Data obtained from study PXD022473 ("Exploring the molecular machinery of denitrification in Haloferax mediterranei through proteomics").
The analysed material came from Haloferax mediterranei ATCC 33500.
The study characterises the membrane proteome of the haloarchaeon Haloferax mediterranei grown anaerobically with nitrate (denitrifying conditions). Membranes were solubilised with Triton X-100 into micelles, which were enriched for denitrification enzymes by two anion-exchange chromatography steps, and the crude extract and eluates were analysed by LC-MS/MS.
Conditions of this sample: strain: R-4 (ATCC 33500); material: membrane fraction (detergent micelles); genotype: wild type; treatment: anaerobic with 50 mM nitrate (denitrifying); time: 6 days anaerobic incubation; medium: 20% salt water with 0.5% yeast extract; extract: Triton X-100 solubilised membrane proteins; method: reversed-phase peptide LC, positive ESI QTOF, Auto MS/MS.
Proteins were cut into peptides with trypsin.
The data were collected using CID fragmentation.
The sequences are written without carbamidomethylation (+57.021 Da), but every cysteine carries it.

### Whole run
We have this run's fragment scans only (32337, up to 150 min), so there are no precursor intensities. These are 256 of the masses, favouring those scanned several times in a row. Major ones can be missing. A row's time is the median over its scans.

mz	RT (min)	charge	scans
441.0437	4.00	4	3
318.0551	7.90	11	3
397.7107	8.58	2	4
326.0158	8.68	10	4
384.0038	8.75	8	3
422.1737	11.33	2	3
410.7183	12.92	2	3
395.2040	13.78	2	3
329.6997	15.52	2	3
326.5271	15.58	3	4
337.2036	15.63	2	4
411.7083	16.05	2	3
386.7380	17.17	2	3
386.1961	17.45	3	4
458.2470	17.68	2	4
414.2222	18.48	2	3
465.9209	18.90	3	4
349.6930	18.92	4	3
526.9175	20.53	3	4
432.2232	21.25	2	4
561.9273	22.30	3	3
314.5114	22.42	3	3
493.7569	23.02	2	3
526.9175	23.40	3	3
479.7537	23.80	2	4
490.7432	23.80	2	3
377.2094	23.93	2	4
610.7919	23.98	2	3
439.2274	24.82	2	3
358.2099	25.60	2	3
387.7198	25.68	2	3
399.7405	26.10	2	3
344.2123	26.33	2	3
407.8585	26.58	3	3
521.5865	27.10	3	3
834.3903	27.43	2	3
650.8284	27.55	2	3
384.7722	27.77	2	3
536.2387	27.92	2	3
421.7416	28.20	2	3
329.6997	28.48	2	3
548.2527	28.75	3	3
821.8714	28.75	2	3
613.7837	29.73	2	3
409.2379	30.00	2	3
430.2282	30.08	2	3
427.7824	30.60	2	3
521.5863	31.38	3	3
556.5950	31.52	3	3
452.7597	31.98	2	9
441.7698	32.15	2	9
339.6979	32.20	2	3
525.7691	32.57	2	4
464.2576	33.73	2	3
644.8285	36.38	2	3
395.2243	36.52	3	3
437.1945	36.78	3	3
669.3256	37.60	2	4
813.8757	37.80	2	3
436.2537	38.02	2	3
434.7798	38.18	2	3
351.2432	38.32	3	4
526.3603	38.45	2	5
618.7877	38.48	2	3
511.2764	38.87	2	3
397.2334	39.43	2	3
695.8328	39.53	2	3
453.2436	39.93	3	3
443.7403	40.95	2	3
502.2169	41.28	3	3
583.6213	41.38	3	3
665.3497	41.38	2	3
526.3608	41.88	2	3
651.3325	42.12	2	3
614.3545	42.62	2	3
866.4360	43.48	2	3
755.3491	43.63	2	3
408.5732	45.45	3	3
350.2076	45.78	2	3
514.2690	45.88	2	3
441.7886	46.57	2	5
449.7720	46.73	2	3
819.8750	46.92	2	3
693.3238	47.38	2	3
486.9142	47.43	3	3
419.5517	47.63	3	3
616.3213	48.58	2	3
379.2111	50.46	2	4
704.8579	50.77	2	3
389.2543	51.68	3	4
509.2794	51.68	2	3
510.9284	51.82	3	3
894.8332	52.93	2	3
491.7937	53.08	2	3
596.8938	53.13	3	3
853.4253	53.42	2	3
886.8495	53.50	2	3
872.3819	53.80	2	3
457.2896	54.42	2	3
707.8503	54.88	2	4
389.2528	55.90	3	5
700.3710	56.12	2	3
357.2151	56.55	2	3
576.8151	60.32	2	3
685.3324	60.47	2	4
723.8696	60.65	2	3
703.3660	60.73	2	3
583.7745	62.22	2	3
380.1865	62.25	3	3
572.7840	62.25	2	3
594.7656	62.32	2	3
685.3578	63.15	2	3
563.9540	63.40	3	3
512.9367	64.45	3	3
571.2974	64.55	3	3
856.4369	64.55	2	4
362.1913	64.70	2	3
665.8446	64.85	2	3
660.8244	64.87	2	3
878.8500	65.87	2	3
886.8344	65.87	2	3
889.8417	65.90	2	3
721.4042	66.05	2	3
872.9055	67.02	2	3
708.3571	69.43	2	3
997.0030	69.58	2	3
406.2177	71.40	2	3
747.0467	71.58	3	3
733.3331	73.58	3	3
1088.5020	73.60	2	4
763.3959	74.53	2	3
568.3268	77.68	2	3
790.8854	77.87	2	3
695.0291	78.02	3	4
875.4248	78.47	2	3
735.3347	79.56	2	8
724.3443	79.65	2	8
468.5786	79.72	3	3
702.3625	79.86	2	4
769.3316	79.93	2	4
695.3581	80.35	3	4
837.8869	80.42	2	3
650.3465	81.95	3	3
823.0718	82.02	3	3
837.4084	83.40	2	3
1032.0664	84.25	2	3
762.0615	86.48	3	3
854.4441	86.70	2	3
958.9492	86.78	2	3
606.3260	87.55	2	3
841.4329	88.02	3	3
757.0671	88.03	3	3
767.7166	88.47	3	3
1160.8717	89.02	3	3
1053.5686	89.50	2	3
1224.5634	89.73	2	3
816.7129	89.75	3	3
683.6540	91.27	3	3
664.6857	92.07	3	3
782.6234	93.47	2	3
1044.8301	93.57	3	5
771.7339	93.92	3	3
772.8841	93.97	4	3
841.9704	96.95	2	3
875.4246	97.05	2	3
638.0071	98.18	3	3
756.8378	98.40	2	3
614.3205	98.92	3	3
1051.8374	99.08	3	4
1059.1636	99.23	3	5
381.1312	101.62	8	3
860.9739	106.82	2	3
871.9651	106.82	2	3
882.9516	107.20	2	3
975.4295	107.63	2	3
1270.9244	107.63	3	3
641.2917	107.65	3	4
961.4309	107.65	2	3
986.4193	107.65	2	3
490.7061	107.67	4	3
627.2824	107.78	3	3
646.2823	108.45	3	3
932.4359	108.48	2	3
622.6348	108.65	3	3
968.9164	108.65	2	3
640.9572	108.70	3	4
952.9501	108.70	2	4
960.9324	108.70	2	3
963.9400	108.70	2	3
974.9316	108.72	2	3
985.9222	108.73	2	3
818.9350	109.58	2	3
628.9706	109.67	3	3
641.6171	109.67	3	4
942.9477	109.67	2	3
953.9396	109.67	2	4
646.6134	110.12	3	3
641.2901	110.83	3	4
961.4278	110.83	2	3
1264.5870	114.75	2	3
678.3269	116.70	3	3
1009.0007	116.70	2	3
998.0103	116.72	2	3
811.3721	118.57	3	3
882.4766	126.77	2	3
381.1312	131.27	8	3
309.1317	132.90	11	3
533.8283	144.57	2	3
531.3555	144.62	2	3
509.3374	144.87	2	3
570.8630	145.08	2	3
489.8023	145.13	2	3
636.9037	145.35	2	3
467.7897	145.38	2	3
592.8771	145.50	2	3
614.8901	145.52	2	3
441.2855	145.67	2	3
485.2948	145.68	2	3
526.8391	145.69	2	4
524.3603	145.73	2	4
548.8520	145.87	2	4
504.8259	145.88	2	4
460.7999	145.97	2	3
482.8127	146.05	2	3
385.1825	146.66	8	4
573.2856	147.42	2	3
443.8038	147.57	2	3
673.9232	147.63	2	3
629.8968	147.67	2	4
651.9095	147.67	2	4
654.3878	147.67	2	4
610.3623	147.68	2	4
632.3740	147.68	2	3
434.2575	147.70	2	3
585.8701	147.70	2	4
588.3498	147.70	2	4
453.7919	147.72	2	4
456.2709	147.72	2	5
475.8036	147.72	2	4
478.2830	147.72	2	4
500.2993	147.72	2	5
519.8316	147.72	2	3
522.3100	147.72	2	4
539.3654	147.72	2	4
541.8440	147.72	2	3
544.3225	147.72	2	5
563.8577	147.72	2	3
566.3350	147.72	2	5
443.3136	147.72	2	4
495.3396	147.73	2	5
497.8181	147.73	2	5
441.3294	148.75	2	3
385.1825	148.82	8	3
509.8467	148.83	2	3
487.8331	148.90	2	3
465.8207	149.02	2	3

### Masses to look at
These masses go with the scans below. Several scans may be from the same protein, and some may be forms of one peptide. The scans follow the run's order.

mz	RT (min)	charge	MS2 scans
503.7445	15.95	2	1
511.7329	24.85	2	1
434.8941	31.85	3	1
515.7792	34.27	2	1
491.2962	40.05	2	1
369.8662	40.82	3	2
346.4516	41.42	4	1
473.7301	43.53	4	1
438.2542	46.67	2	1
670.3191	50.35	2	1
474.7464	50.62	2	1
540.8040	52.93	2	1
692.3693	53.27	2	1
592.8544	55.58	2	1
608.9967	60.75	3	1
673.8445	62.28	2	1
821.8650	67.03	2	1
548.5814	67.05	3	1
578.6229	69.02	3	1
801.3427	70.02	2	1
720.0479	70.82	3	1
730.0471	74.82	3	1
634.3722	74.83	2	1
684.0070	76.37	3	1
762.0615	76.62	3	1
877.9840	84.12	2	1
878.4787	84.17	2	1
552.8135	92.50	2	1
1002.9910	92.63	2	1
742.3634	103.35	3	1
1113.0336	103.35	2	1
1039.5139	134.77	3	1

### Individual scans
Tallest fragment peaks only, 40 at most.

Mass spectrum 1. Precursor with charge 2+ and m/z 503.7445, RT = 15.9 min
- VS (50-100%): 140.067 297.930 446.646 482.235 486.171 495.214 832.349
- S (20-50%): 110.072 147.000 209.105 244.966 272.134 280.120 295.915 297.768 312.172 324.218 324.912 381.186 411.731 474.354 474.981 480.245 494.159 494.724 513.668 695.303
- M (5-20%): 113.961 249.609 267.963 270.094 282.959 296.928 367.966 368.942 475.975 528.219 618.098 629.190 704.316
Fragment ions: no assignments
Interpretation: no peptide assigned

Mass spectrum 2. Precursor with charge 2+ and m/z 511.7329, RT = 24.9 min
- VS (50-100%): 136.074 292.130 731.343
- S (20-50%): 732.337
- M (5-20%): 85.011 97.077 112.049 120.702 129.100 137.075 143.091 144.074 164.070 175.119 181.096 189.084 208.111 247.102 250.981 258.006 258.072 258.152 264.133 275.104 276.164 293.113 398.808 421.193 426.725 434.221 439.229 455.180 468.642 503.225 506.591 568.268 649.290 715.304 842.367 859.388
Fragment ions: [(136.074, "Y immonium"), (175.119, "y1"), (258.152, "y2-H2O"), (264.133, "a2"), (275.104, "b2-NH3"), (276.164, "y2"), (292.130, "b2"), (293.113, "internal YE"), (421.193, "y6-H2O 2+"), (439.229, "y3"), (503.225, "parent-NH3 2+"), (568.268, "y4"), (731.343, "y5"), (842.367, "y6-NH3"), (859.388, "y6")]
Interpretation: YQYEYTR 99%
From: Fructose-bisphosphate aldolase (fba, I3R4V5)

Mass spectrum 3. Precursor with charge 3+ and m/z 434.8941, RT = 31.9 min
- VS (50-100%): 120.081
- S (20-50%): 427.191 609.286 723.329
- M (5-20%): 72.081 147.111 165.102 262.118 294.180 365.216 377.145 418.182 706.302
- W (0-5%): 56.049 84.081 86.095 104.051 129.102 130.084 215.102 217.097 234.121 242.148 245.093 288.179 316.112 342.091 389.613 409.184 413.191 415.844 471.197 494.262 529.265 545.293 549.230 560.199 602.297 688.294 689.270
Fragment ions: no assignments
Interpretation: not identified

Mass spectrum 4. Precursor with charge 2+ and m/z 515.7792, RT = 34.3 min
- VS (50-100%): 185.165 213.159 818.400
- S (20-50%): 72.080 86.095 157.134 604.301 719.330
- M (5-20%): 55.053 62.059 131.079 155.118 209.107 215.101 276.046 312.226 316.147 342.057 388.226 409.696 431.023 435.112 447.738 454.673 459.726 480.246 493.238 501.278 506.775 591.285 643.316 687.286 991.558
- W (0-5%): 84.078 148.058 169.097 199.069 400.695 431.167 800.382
Fragment ions: [(72.080, "V immonium"), (86.095, "L/I immonium"), (185.165, "a2"), (213.159, "b2"), (215.101, "internal VD"), (312.226, "b3"), (316.147, "internal VDT"), (388.226, "y3"), (400.695, "y7-H2O 2+"), (409.696, "y7 2+"), (506.775, "parent-H2O 2+"), (604.301, "y5"), (643.316, "b6"), (719.330, "y6"), (800.382, "y7-H2O"), (818.400, "y7")]
Interpretation: LVVDTDVNR 99%
From: Ribonuclease BN-like protein (rbnBN1, I3R7R4)

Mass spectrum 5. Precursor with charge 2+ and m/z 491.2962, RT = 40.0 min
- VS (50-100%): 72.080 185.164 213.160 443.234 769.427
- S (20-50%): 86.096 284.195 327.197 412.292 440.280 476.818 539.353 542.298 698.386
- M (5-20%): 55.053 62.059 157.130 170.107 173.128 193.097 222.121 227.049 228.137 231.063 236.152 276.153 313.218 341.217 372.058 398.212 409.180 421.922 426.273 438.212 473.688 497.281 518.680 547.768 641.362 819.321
Fragment ions: [(72.080, "V immonium"), (86.096, "L/I immonium"), (185.164, "a2"), (213.160, "b2"), (284.195, "b3"), (341.217, "b4"), (412.292, "a5"), (440.280, "b5"), (443.234, "y4"), (539.353, "b6"), (542.298, "y5"), (641.362, "y6"), (698.386, "y7"), (769.427, "y8")]
Interpretation: VLAGVVPGNR 99%
From: DUF368 domain-containing protein (HFX_1593, I3R4Y9)

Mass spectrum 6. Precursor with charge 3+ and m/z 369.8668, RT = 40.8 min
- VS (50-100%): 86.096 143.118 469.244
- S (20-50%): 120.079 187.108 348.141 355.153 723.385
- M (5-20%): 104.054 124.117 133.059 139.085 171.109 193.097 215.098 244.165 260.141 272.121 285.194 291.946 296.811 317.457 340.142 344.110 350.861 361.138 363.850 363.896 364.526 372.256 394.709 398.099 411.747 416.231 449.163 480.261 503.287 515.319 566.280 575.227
Fragment ions: [(86.096, "L/I immonium"), (104.054, "M immonium"), (143.118, "a2"), (244.165, "y2"), (260.141, "internal MK"), (350.861, "y9 3+"), (372.256, "y3"), (469.244, "y8 2+"), (723.385, "y6")]
Interpretation: GLDVGYMKPK 90%
From: Cobyrinic acid ac-diamide synthase (pta, I3R3A5)

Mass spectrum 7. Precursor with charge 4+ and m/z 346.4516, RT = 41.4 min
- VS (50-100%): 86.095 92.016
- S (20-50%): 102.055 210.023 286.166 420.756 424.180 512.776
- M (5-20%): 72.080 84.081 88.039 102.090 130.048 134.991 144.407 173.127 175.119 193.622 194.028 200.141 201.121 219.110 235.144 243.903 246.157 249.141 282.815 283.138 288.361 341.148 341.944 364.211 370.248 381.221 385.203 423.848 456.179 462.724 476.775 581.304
Fragment ions: [(84.081, "K-NH3 immonium"), (86.095, "L/I immonium"), (88.039, "D immonium"), (102.055, "E immonium"), (175.119, "y1"), (246.157, "y2"), (283.138, "b3-H2O"), (286.166, "y5 2+"), (341.944, "parent-H2O 4+"), (364.211, "y6 2+"), (420.756, "y7 2+"), (512.776, "b9 2+")]
Interpretation: GKDLELRPDLAR 90%
From: Fructose-bisphosphate aldolase (fba, I3R4V5)

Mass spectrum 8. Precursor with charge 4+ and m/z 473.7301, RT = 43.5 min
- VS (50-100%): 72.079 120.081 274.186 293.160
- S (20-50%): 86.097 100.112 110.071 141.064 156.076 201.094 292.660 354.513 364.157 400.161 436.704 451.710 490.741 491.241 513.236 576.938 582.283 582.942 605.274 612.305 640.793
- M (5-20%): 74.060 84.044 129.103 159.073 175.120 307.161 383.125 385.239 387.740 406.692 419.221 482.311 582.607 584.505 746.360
Fragment ions: [(72.079, "V immonium"), (84.044, "E-H2O immonium"), (86.097, "L/I immonium"), (110.071, "H immonium"), (120.081, "F immonium"), (175.120, "y1"), (274.186, "y2"), (364.157, "internal PHE"), (400.161, "b3"), (490.741, "y8 2+"), (491.241, "y8 2+ iso1"), (513.236, "b4"), (582.283, "y15 3+"), (605.274, "y10 2+"), (612.305, "b5"), (640.793, "y11 2+"), (746.360, "y6")]
Interpretation: FDHLVADNPHEDVEVR 99%
From: Ribonuclease BN-like protein (rbnBN1, I3R7R4)

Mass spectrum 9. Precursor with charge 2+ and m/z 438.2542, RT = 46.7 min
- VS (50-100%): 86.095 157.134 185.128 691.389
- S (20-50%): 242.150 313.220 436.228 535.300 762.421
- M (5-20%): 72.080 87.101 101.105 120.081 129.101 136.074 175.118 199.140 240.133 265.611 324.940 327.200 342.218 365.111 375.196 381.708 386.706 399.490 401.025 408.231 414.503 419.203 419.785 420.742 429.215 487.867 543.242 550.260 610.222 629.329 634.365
Fragment ions: [(72.080, "V immonium"), (86.095, "L/I immonium"), (120.081, "F immonium"), (157.134, "a2"), (175.118, "y1"), (185.128, "b2"), (242.150, "b3"), (327.200, "internal AGVV"), (419.203, "y3-NH3"), (436.228, "y3"), (535.300, "y4"), (634.365, "y5"), (691.389, "y6"), (762.421, "y7")]
Interpretation: LAGVVFNR 90%
From: Cobyrinic acid ac-diamide synthase (pta, I3R3A5)

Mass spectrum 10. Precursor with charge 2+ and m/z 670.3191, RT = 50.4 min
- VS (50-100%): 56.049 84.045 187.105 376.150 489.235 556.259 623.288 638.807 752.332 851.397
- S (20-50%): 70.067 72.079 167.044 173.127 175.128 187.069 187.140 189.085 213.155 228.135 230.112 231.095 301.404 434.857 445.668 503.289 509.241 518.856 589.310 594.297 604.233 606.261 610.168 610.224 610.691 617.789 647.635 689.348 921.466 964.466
Fragment ions: [(72.079, "V immonium"), (84.045, "E-H2O immonium"), (376.150, "b3"), (489.235, "b4"), (509.241, "y4"), (556.259, "y10 2+"), (606.261, "y6-NH3"), (623.288, "y6"), (752.332, "y7"), (851.397, "y8"), (964.466, "y9")]
Interpretation: DLM(+15.99)LVEGGGNYR 99%
From: Cobyrinic acid ac-diamide synthase (pta, I3R3A5)

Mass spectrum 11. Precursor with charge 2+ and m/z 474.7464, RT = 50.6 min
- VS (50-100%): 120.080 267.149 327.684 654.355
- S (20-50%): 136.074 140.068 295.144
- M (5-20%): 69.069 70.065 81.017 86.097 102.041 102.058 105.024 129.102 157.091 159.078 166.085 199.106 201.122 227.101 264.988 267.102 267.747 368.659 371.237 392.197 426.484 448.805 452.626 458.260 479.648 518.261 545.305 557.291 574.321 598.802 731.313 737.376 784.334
Fragment ions: no assignments
Interpretation: no confident match

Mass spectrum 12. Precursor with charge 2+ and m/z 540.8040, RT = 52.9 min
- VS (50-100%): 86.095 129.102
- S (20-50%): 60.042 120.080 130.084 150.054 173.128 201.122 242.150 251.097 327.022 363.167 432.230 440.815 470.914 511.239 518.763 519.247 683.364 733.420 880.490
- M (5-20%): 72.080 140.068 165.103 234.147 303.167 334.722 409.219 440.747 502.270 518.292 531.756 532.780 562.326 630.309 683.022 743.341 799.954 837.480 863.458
Fragment ions: [(86.095, "L/I immonium"), (120.080, "F immonium"), (129.102, "y1-H2O"), (130.084, "y1-NH3"), (173.128, "a2"), (201.122, "b2"), (234.147, "y2"), (242.150, "internal QL"), (303.167, "y3-H2O"), (432.230, "y7-NH3 2+"), (440.747, "y7 2+"), (502.270, "b4-NH3"), (562.326, "y5"), (733.420, "y6"), (863.458, "y7-NH3"), (880.490, "y7")]
Interpretation: SLFK(+43.01)QLSSK 90%
From: Fructose-bisphosphate aldolase (fba, I3R4V5)

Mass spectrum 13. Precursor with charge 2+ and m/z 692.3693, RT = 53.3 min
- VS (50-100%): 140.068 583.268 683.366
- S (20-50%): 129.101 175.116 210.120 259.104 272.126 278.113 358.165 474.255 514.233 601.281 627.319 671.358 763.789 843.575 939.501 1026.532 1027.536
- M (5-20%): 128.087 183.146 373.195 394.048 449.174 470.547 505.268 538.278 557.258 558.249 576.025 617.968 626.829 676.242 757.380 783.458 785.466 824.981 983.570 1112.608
Fragment ions: [(129.101, "a2"), (272.126, "b3"), (474.255, "y4"), (583.268, "b6-H2O"), (601.281, "b6"), (683.366, "parent-H2O 2+"), (783.458, "y7"), (983.570, "y9"), (1112.608, "y10")]
Interpretation: VGDETVVIPTPEK 40%
From: Ribonuclease BN-like protein (rbnBN1, I3R7R4), if the peptide is right

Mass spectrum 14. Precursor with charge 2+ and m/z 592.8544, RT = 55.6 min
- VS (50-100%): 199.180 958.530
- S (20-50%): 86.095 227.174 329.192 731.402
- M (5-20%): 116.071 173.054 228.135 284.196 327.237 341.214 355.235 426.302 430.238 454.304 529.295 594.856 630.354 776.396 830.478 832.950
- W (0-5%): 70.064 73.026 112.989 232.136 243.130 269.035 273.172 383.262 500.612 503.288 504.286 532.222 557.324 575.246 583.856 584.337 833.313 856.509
Fragment ions: [(70.064, "P immonium"), (86.095, "L/I immonium"), (199.180, "a2"), (227.174, "b2"), (228.135, "internal GAV"), (284.196, "b3"), (327.237, "a4"), (329.192, "y3"), (355.235, "b4"), (430.238, "y4"), (454.304, "b5"), (583.856, "parent-H2O 2+"), (584.337, "parent-NH3 2+"), (630.354, "y6"), (731.402, "y7"), (830.478, "y8"), (856.509, "b9"), (958.530, "y10")]
Interpretation: LIGAVTSITPGR 99%
From: DUF368 domain-containing protein (HFX_1593, I3R4Y9)

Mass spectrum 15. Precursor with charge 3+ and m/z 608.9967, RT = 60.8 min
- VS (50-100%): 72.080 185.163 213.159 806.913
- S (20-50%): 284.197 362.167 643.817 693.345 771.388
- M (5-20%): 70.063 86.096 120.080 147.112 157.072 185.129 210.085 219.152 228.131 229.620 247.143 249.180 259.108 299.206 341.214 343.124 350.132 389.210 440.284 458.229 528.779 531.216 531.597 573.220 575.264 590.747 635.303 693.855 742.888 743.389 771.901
Against scan 5, this peptide measures about 843.39 Da heavier. Shared peaks include scan 5's b2, b3, b4 and b5.
Fragment ions: [(70.063, "P immonium"), (72.080, "V immonium"), (86.096, "L/I immonium"), (185.129, "internal LA"), (185.163, "a2"), (213.159, "b2"), (228.131, "internal AGV"), (284.197, "b3"), (341.214, "b4"), (440.284, "b5"), (635.303, "y12-NH3 2+"), (643.817, "y12 2+"), (693.345, "y13 2+"), (742.888, "y14 2+"), (743.389, "y14 2+ iso1"), (771.388, "y15 2+"), (806.913, "y16 2+")]
Interpretation: VLAGVVPGNRDDAIAAMR 90%
From: DUF368 domain-containing protein (HFX_1593, I3R4Y9)

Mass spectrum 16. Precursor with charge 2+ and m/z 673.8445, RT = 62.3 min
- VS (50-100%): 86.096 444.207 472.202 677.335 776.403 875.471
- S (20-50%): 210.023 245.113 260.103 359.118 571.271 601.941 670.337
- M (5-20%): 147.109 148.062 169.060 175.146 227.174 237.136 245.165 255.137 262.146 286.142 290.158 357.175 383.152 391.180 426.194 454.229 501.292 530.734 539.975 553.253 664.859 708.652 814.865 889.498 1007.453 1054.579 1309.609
Fragment ions: [(86.096, "L/I immonium"), (169.060, "b2-H2O"), (286.142, "internal DGI"), (357.175, "internal ADGI"), (359.118, "b4"), (444.207, "a5"), (472.202, "b5"), (571.271, "b6"), (670.337, "b7"), (677.335, "y7"), (776.403, "y8"), (875.471, "y9")]
Interpretation: DADGIVVPGGFGSR 90%
From: CTP synthase (pyrG, I3R7V9)

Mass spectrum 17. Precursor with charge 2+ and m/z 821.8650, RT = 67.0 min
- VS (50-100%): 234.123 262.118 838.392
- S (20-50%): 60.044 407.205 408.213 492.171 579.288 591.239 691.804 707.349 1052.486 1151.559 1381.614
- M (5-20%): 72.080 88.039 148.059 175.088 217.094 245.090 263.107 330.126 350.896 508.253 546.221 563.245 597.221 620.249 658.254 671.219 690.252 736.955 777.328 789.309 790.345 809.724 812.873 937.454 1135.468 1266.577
Fragment ions: [(72.080, "V immonium"), (88.039, "D immonium"), (234.123, "a2"), (245.090, "b2-NH3"), (262.118, "b2"), (330.126, "internal DDV"), (407.205, "y3"), (492.171, "b4"), (508.253, "y4"), (563.245, "a5"), (579.288, "y5"), (591.239, "b5"), (707.349, "y6"), (838.392, "y7"), (937.454, "y8"), (1052.486, "y9"), (1135.468, "b10"), (1151.559, "y10"), (1266.577, "y11"), (1381.614, "y12")]
Interpretation: NFDDVDVMQATTMR 99%
From: NADH dehydrogenase, subunit K (Ubiquinone) (nuoK, I3R391)

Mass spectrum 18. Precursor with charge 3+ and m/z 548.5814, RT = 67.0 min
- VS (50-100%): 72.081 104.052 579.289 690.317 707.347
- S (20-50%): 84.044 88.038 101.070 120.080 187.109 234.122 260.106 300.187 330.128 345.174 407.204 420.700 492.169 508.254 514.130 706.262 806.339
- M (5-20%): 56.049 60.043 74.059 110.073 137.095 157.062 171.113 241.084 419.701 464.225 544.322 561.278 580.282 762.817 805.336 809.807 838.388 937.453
Fragment ions: [(72.081, "V immonium"), (74.059, "T immonium"), (84.044, "Q-NH3 immonium"), (88.038, "D immonium"), (101.070, "Q immonium"), (104.052, "M immonium"), (120.080, "F immonium"), (234.122, "a2"), (260.106, "internal MQ"), (330.128, "internal DDV"), (345.174, "y6-H2O 2+"), (407.204, "y3"), (419.701, "y7 2+"), (492.169, "b4"), (508.254, "y4"), (561.278, "y5-H2O"), (579.289, "y5"), (690.317, "y6-NH3"), (706.262, "b6"), (707.347, "y6"), (805.336, "b7"), (806.339, "b7 iso1"), (838.388, "y7"), (937.453, "y8")]
Interpretation: NFDDVDVMQATTMR via the M+1 peak 99%
From: NADH dehydrogenase, subunit K (Ubiquinone) (nuoK, I3R391)

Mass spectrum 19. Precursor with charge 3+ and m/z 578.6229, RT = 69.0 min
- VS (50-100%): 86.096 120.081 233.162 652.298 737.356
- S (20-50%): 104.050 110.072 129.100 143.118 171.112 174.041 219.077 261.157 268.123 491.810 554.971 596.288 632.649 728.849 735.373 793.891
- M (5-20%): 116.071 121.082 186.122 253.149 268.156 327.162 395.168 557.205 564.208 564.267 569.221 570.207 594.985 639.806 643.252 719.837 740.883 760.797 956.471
Fragment ions: [(86.096, "L/I immonium"), (104.050, "M immonium"), (110.072, "H immonium"), (120.081, "F immonium"), (121.082, "F immonium iso1"), (129.100, "y1-H2O"), (143.118, "internal LG-CO"), (171.112, "internal LG"), (186.122, "y2-H2O"), (233.162, "a2"), (261.157, "b2"), (652.298, "y12 2+"), (737.356, "y14 2+"), (793.891, "y15 2+"), (956.471, "y9")]
Interpretation: FLGIDMTADHNITTGK 85%
From: CTP synthase (pyrG, I3R7V9)

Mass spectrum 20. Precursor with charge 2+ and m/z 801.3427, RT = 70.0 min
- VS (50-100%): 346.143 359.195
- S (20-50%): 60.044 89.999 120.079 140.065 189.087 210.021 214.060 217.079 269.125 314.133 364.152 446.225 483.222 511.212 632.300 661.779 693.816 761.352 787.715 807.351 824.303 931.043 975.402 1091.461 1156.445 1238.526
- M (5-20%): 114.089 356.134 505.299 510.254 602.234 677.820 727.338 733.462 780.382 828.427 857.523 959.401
Fragment ions: [(60.044, "S immonium"), (120.079, "F immonium"), (189.087, "a2"), (217.079, "b2"), (346.143, "b3-H2O"), (359.195, "y3"), (364.152, "b3"), (446.225, "y4"), (483.222, "a4"), (511.212, "b4"), (632.300, "y5"), (761.352, "y6"), (824.303, "b7-NH3"), (959.401, "y8-H2O"), (1091.461, "y9"), (1156.445, "b9"), (1238.526, "y10")]
Interpretation: DTFFNDTEWSPDK 99%
From: Fructose-bisphosphate aldolase (fba, I3R4V5)

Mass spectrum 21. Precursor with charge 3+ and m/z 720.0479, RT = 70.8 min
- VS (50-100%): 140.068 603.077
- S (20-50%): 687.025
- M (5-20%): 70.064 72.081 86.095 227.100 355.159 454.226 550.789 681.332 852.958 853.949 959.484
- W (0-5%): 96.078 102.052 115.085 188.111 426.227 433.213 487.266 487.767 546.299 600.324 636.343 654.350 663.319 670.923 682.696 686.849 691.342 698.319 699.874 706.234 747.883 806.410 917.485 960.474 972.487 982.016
Fragment ions: [(70.064, "P immonium"), (72.081, "V immonium"), (86.095, "L/I immonium"), (355.159, "internal PEGA"), (433.213, "y5"), (454.226, "b5"), (546.299, "y6"), (550.789, "b11 2+"), (600.324, "b12 2+"), (687.025, "y21 3+"), (691.342, "y14 2+"), (747.883, "y15 2+"), (852.958, "y17 2+"), (959.484, "y10"), (972.487, "y20-H2O 2+")]
Interpretation: VPEGAPIIGEHVANIDLGSGGR 90%
From: Potassium transporter Trk (trkA, I3R612)

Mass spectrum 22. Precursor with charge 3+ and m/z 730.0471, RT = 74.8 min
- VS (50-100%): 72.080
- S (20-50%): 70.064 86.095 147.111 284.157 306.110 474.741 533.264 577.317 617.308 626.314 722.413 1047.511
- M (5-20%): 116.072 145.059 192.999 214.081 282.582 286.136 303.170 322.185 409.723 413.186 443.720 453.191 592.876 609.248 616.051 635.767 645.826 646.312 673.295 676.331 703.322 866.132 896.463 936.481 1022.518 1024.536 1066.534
Fragment ions: [(72.080, "V immonium"), (86.095, "L/I immonium"), (145.059, "internal SG"), (147.111, "y1"), (533.264, "b10 2+"), (617.308, "b12-H2O 2+"), (626.314, "b12 2+"), (645.826, "b13-H2O 2+"), (722.413, "y6"), (936.481, "b9"), (1024.536, "y10"), (1047.511, "b10-H2O")]
Interpretation: IADVHADLTEVSGSAGK(+43.01)SLFK 25% or IADVHADLTEVSGSAGKSLFK(+43.01) 10%
From: Fructose-bisphosphate aldolase (fba, I3R4V5), if the peptide is right

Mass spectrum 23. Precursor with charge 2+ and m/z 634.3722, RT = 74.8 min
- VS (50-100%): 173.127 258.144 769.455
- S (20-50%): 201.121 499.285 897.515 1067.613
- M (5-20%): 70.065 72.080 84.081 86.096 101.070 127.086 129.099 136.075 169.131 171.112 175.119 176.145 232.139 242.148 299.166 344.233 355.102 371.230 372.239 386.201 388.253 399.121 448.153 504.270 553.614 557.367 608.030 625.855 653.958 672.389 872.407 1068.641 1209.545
Fragment ions: [(70.065, "P immonium"), (72.080, "V immonium"), (86.096, "L/I immonium"), (101.070, "Q immonium"), (171.112, "internal IG"), (173.127, "a2"), (175.119, "y1"), (201.121, "b2"), (232.139, "y2"), (242.148, "internal LQ"), (258.144, "b3"), (371.230, "b4"), (499.285, "b5"), (557.367, "y5"), (625.855, "parent-NH3 2+"), (769.455, "y7"), (897.515, "y8"), (1067.613, "y10")]
Interpretation: SIGLQPDILVGR 99%
From: CTP synthase (pyrG, I3R7V9)

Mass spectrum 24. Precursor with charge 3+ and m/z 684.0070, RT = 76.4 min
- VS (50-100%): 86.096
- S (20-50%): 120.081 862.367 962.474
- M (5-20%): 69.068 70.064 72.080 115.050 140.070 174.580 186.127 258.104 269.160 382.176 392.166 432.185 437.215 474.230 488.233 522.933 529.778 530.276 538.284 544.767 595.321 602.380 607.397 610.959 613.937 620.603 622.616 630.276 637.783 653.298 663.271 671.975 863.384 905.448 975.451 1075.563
Fragment ions: [(72.080, "V immonium"), (86.096, "L/I immonium"), (115.050, "internal GG"), (120.081, "F immonium"), (488.233, "b9 2+"), (529.778, "y11-NH3 2+"), (530.276, "y11-NH3 2+ iso1"), (538.284, "y11 2+"), (544.767, "b10 2+"), (862.367, "b8"), (905.448, "y9"), (962.474, "y10"), (975.451, "b9"), (1075.563, "y11")]
Interpretation: ARDEGFDAILGDGGTESVLK 60%
From: Potassium transporter Trk (trkA, I3R612), if the peptide is right

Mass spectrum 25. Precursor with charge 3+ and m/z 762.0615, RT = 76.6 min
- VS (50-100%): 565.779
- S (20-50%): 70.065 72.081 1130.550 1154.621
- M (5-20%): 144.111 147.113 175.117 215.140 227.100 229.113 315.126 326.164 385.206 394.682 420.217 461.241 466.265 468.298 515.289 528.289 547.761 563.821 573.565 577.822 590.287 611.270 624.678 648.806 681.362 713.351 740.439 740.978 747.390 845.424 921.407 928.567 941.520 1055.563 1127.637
Fragment ions: [(70.065, "P immonium"), (72.081, "V immonium"), (175.117, "y1"), (394.682, "y8-NH3 2+"), (461.241, "y5"), (528.289, "b10 2+"), (565.779, "y11 2+"), (577.822, "b11 2+"), (590.287, "y6"), (681.362, "b6"), (941.520, "b8"), (1055.563, "b10"), (1130.550, "y11"), (1154.621, "b11")]
Interpretation: DVNVRPLFGGVPLDSQEGGATR 90%
From: Ribonuclease BN-like protein (rbnBN1, I3R7R4)

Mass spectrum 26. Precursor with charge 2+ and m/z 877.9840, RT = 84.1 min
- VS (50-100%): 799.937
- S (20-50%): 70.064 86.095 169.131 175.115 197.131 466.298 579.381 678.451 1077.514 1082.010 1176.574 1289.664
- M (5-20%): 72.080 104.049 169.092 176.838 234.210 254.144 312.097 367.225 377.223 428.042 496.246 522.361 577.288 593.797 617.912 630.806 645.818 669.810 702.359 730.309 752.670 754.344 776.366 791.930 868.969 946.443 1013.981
Fragment ions: [(70.064, "P immonium"), (72.080, "V immonium"), (86.095, "L/I immonium"), (175.115, "y1"), (254.144, "b3"), (466.298, "b5"), (522.361, "internal PVLLV"), (577.288, "y5"), (579.381, "b6"), (678.451, "b7"), (799.937, "y15 2+"), (868.969, "parent-H2O 2+"), (946.443, "y9-NH3"), (1077.514, "y10"), (1176.574, "y11"), (1289.664, "y12")]
Interpretation: GVPVLLVNGDTLSVTDR 90%
From: Cobyrinic acid ac-diamide synthase (pta, I3R3A5)

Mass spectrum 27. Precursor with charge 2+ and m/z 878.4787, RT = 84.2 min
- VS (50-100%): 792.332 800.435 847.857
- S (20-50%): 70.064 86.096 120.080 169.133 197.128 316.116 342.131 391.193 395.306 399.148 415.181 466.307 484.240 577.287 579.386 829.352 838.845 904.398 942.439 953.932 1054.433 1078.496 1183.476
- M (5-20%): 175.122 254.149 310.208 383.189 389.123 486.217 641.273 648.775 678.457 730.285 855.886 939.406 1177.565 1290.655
Compared with scan 26, this peptide measures about 0.99 Da heavier. Recurring here: scan 26's b3, b5, b6, b7 and y5. Shifted by that mass, divided by the ion's charge: that scan's y10 to 1078.496, y11 to 1177.565, y12 to 1290.655, y15 2+ to 800.435.
Fragment ions: [(70.064, "P immonium"), (86.096, "L/I immonium"), (175.122, "y1"), (254.149, "b3"), (391.193, "y3"), (466.307, "b5"), (577.287, "y5"), (579.386, "b6"), (678.457, "b7"), (800.435, "y15 2+"), (1078.496, "y10"), (1177.565, "y11"), (1290.655, "y12")]
Interpretation: GVPVLLVN(+0.98)GDTLSVTDR 85%
From: Cobyrinic acid ac-diamide synthase (pta, I3R3A5)

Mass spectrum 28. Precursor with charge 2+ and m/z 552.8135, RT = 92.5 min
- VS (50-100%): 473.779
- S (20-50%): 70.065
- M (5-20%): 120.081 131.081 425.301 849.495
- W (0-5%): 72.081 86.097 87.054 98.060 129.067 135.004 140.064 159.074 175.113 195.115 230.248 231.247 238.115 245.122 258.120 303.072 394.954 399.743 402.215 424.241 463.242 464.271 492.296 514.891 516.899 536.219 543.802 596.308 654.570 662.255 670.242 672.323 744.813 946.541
Fragment ions: [(70.065, "P immonium"), (86.097, "L/I immonium"), (120.081, "F immonium"), (131.081, "a2"), (159.074, "b2"), (238.115, "b3-H2O"), (473.779, "y8 2+"), (492.296, "y4"), (543.802, "parent-H2O 2+"), (849.495, "y7"), (946.541, "y8")]
Interpretation: ASPPFLGFLR 85%
From: CTP synthase (pyrG, I3R7V9)

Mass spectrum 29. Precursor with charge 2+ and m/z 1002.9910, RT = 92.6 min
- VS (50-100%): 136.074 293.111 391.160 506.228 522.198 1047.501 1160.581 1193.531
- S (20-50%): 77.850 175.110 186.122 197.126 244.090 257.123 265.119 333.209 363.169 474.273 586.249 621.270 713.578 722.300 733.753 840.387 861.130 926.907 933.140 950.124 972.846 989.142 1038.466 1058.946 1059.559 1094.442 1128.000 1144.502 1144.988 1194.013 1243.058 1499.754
Fragment ions: [(136.074, "Y immonium"), (265.119, "a2"), (293.111, "b2"), (474.273, "y4"), (506.228, "b4"), (586.249, "b5-NH3"), (1047.501, "y9"), (1160.581, "y10"), (1499.754, "y13")]
Interpretation: YEVNPELIDELESEGLR 90%
From: CTP synthase (pyrG, I3R7V9)

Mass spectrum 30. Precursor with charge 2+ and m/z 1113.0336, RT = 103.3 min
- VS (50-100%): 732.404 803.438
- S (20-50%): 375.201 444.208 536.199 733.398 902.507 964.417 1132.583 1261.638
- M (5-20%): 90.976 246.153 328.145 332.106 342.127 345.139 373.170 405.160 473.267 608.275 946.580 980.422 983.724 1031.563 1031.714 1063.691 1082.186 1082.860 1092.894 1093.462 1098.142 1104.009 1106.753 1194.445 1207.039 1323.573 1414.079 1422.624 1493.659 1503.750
Fragment ions: [(246.153, "y2"), (345.139, "internal SDAA"), (373.170, "b4"), (375.201, "y3"), (444.208, "b5"), (732.404, "y6"), (803.438, "y7"), (902.507, "y8"), (964.417, "b9"), (1031.563, "y9"), (1093.462, "b10"), (1104.009, "parent-H2O 2+"), (1132.583, "y10"), (1261.638, "y11"), (1323.573, "b12"), (1422.624, "b13"), (1493.659, "b14"), (1503.750, "y13")]
Interpretation: VSDAAYDELETEVAPFLEAR 99%
From: Cobyrinic acid ac-diamide synthase (pta, I3R3A5)

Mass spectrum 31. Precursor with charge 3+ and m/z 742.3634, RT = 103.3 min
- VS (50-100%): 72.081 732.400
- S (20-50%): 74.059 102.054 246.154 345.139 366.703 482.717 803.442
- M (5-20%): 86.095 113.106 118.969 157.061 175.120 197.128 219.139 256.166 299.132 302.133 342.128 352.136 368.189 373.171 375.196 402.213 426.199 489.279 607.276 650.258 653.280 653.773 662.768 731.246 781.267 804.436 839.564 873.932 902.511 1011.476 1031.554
The same neutral mass as scan 30, at another charge and at about the same time. Recurring here: that scan's b4, y2, y3, y6, y7, y8 and y9.
Fragment ions: [(72.081, "V immonium"), (74.059, "T immonium"), (86.095, "L/I immonium"), (102.054, "E immonium"), (175.120, "y1"), (246.154, "y2"), (302.133, "b3"), (345.139, "internal SDAA"), (366.703, "y6 2+"), (373.171, "b4"), (375.196, "y3"), (426.199, "b5-H2O"), (607.276, "b6"), (732.400, "y6"), (803.442, "y7"), (902.511, "y8"), (1011.476, "y18-NH3 2+"), (1031.554, "y9")]
Interpretation: VSDAAYDELETEVAPFLEAR 90%
From: Cobyrinic acid ac-diamide synthase (pta, I3R3A5)

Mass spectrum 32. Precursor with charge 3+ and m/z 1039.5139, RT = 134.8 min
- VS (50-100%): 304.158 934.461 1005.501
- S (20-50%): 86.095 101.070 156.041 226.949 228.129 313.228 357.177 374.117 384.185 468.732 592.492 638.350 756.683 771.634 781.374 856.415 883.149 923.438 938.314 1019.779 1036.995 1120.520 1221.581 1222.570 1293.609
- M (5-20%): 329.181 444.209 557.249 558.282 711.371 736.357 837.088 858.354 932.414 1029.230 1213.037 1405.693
Fragment ions: [(86.095, "L/I immonium"), (304.158, "y2"), (329.181, "a4"), (357.177, "b4"), (638.350, "b7-H2O"), (736.357, "y6"), (934.461, "y8"), (1005.501, "y9"), (1036.995, "y20-NH3 2+"), (1120.520, "y10"), (1221.581, "y11"), (1222.570, "y23-NH3 2+"), (1405.693, "y13")]
Interpretation: DLAGVTVEELANELGAELATDAPTDAFVER 90%
From: Cobyrinic acid ac-diamide synthase (pta, I3R3A5)

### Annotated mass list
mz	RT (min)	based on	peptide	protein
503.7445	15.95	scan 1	no label	-
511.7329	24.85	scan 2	YQYEYTR	fba
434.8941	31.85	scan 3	no label	-
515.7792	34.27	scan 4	LVVDTDVNR	rbnBN1
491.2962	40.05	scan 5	VLAGVVPGNR	DUF368 domain-containing protein (I3R4Y9)
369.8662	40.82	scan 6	GLDVGYMKPK	pta
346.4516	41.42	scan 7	GKDLELRPDLAR	fba
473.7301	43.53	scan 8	FDHLVADNPHEDVEVR	rbnBN1
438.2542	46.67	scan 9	LAGVVFNR	pta
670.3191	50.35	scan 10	DLM(+15.99)LVEGGGNYR	pta
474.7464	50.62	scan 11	no label	-
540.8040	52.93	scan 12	SLFK(+43.01)QLSSK	fba
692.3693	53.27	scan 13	VGDETVVIPTPEK (only a guess)	rbnBN1, if the peptide is right
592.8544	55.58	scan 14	LIGAVTSITPGR	DUF368 domain-containing protein (I3R4Y9)
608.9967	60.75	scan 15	VLAGVVPGNRDDAIAAMR	DUF368 domain-containing protein (I3R4Y9)
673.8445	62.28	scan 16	DADGIVVPGGFGSR	pyrG
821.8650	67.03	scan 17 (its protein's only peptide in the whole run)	NFDDVDVMQATTMR	nuoK (rests on one peptide)
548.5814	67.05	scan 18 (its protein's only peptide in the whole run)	NFDDVDVMQATTMR via the M+1 peak	nuoK (rests on one peptide)
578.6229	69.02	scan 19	FLGIDMTADHNITTGK	pyrG
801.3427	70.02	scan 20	DTFFNDTEWSPDK	fba
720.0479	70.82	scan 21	VPEGAPIIGEHVANIDLGSGGR	trkA
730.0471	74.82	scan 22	IADVHADLTEVSGSAGK(+43.01)SLFK (only a guess)	fba, if the peptide is right
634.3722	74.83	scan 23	SIGLQPDILVGR	pyrG
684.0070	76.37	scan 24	ARDEGFDAILGDGGTESVLK (uncertain)	trkA, if the peptide is right
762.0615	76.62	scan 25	DVNVRPLFGGVPLDSQEGGATR	rbnBN1
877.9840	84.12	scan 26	GVPVLLVNGDTLSVTDR	pta
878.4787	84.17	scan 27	GVPVLLVN(+0.98)GDTLSVTDR	pta
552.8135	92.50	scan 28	ASPPFLGFLR	pyrG
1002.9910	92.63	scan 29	YEVNPELIDELESEGLR	pyrG
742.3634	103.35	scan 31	VSDAAYDELETEVAPFLEAR	pta
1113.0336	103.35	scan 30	VSDAAYDELETEVAPFLEAR	pta
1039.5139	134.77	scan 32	DLAGVTVEELANELGAELATDAPTDAFVER	pta

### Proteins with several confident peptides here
- Scans 2, 7, 12 and 20: 4 peptides of Fructose-bisphosphate aldolase (fba, I3R4V5). These scans cover residues 196-207, 252-258, 282-294 and 327-335 of its 336 residues. Scan 22 may belong here too.
- Scans 4, 8 and 25: 3 peptides of Ribonuclease BN-like protein (rbnBN1, I3R7R4). These scans cover residues 262-283, 293-308 and 322-330 of its 352 residues. Scan 13 may belong here too.
- Scans 5, 14 and 15: 3 peptides of DUF368 domain-containing protein (HFX_1593, I3R4Y9). These scans cover residues 48-59 and 63-80 of its 322 residues.
- Scans 6, 9, 10, 26, 27, 30, 31 and 32: 6 peptides of Cobyrinic acid ac-diamide synthase (pta, I3R3A5). These scans cover residues 30-39, 110-121, 168-195, 208-237 and 302-318 of its 364 residues.
- Scans 16, 19, 23, 28 and 29: 5 peptides of CTP synthase (pyrG, I3R7V9). These scans cover residues 88-103, 208-219, 352-365, 470-486 and 522-531 of its 549 residues.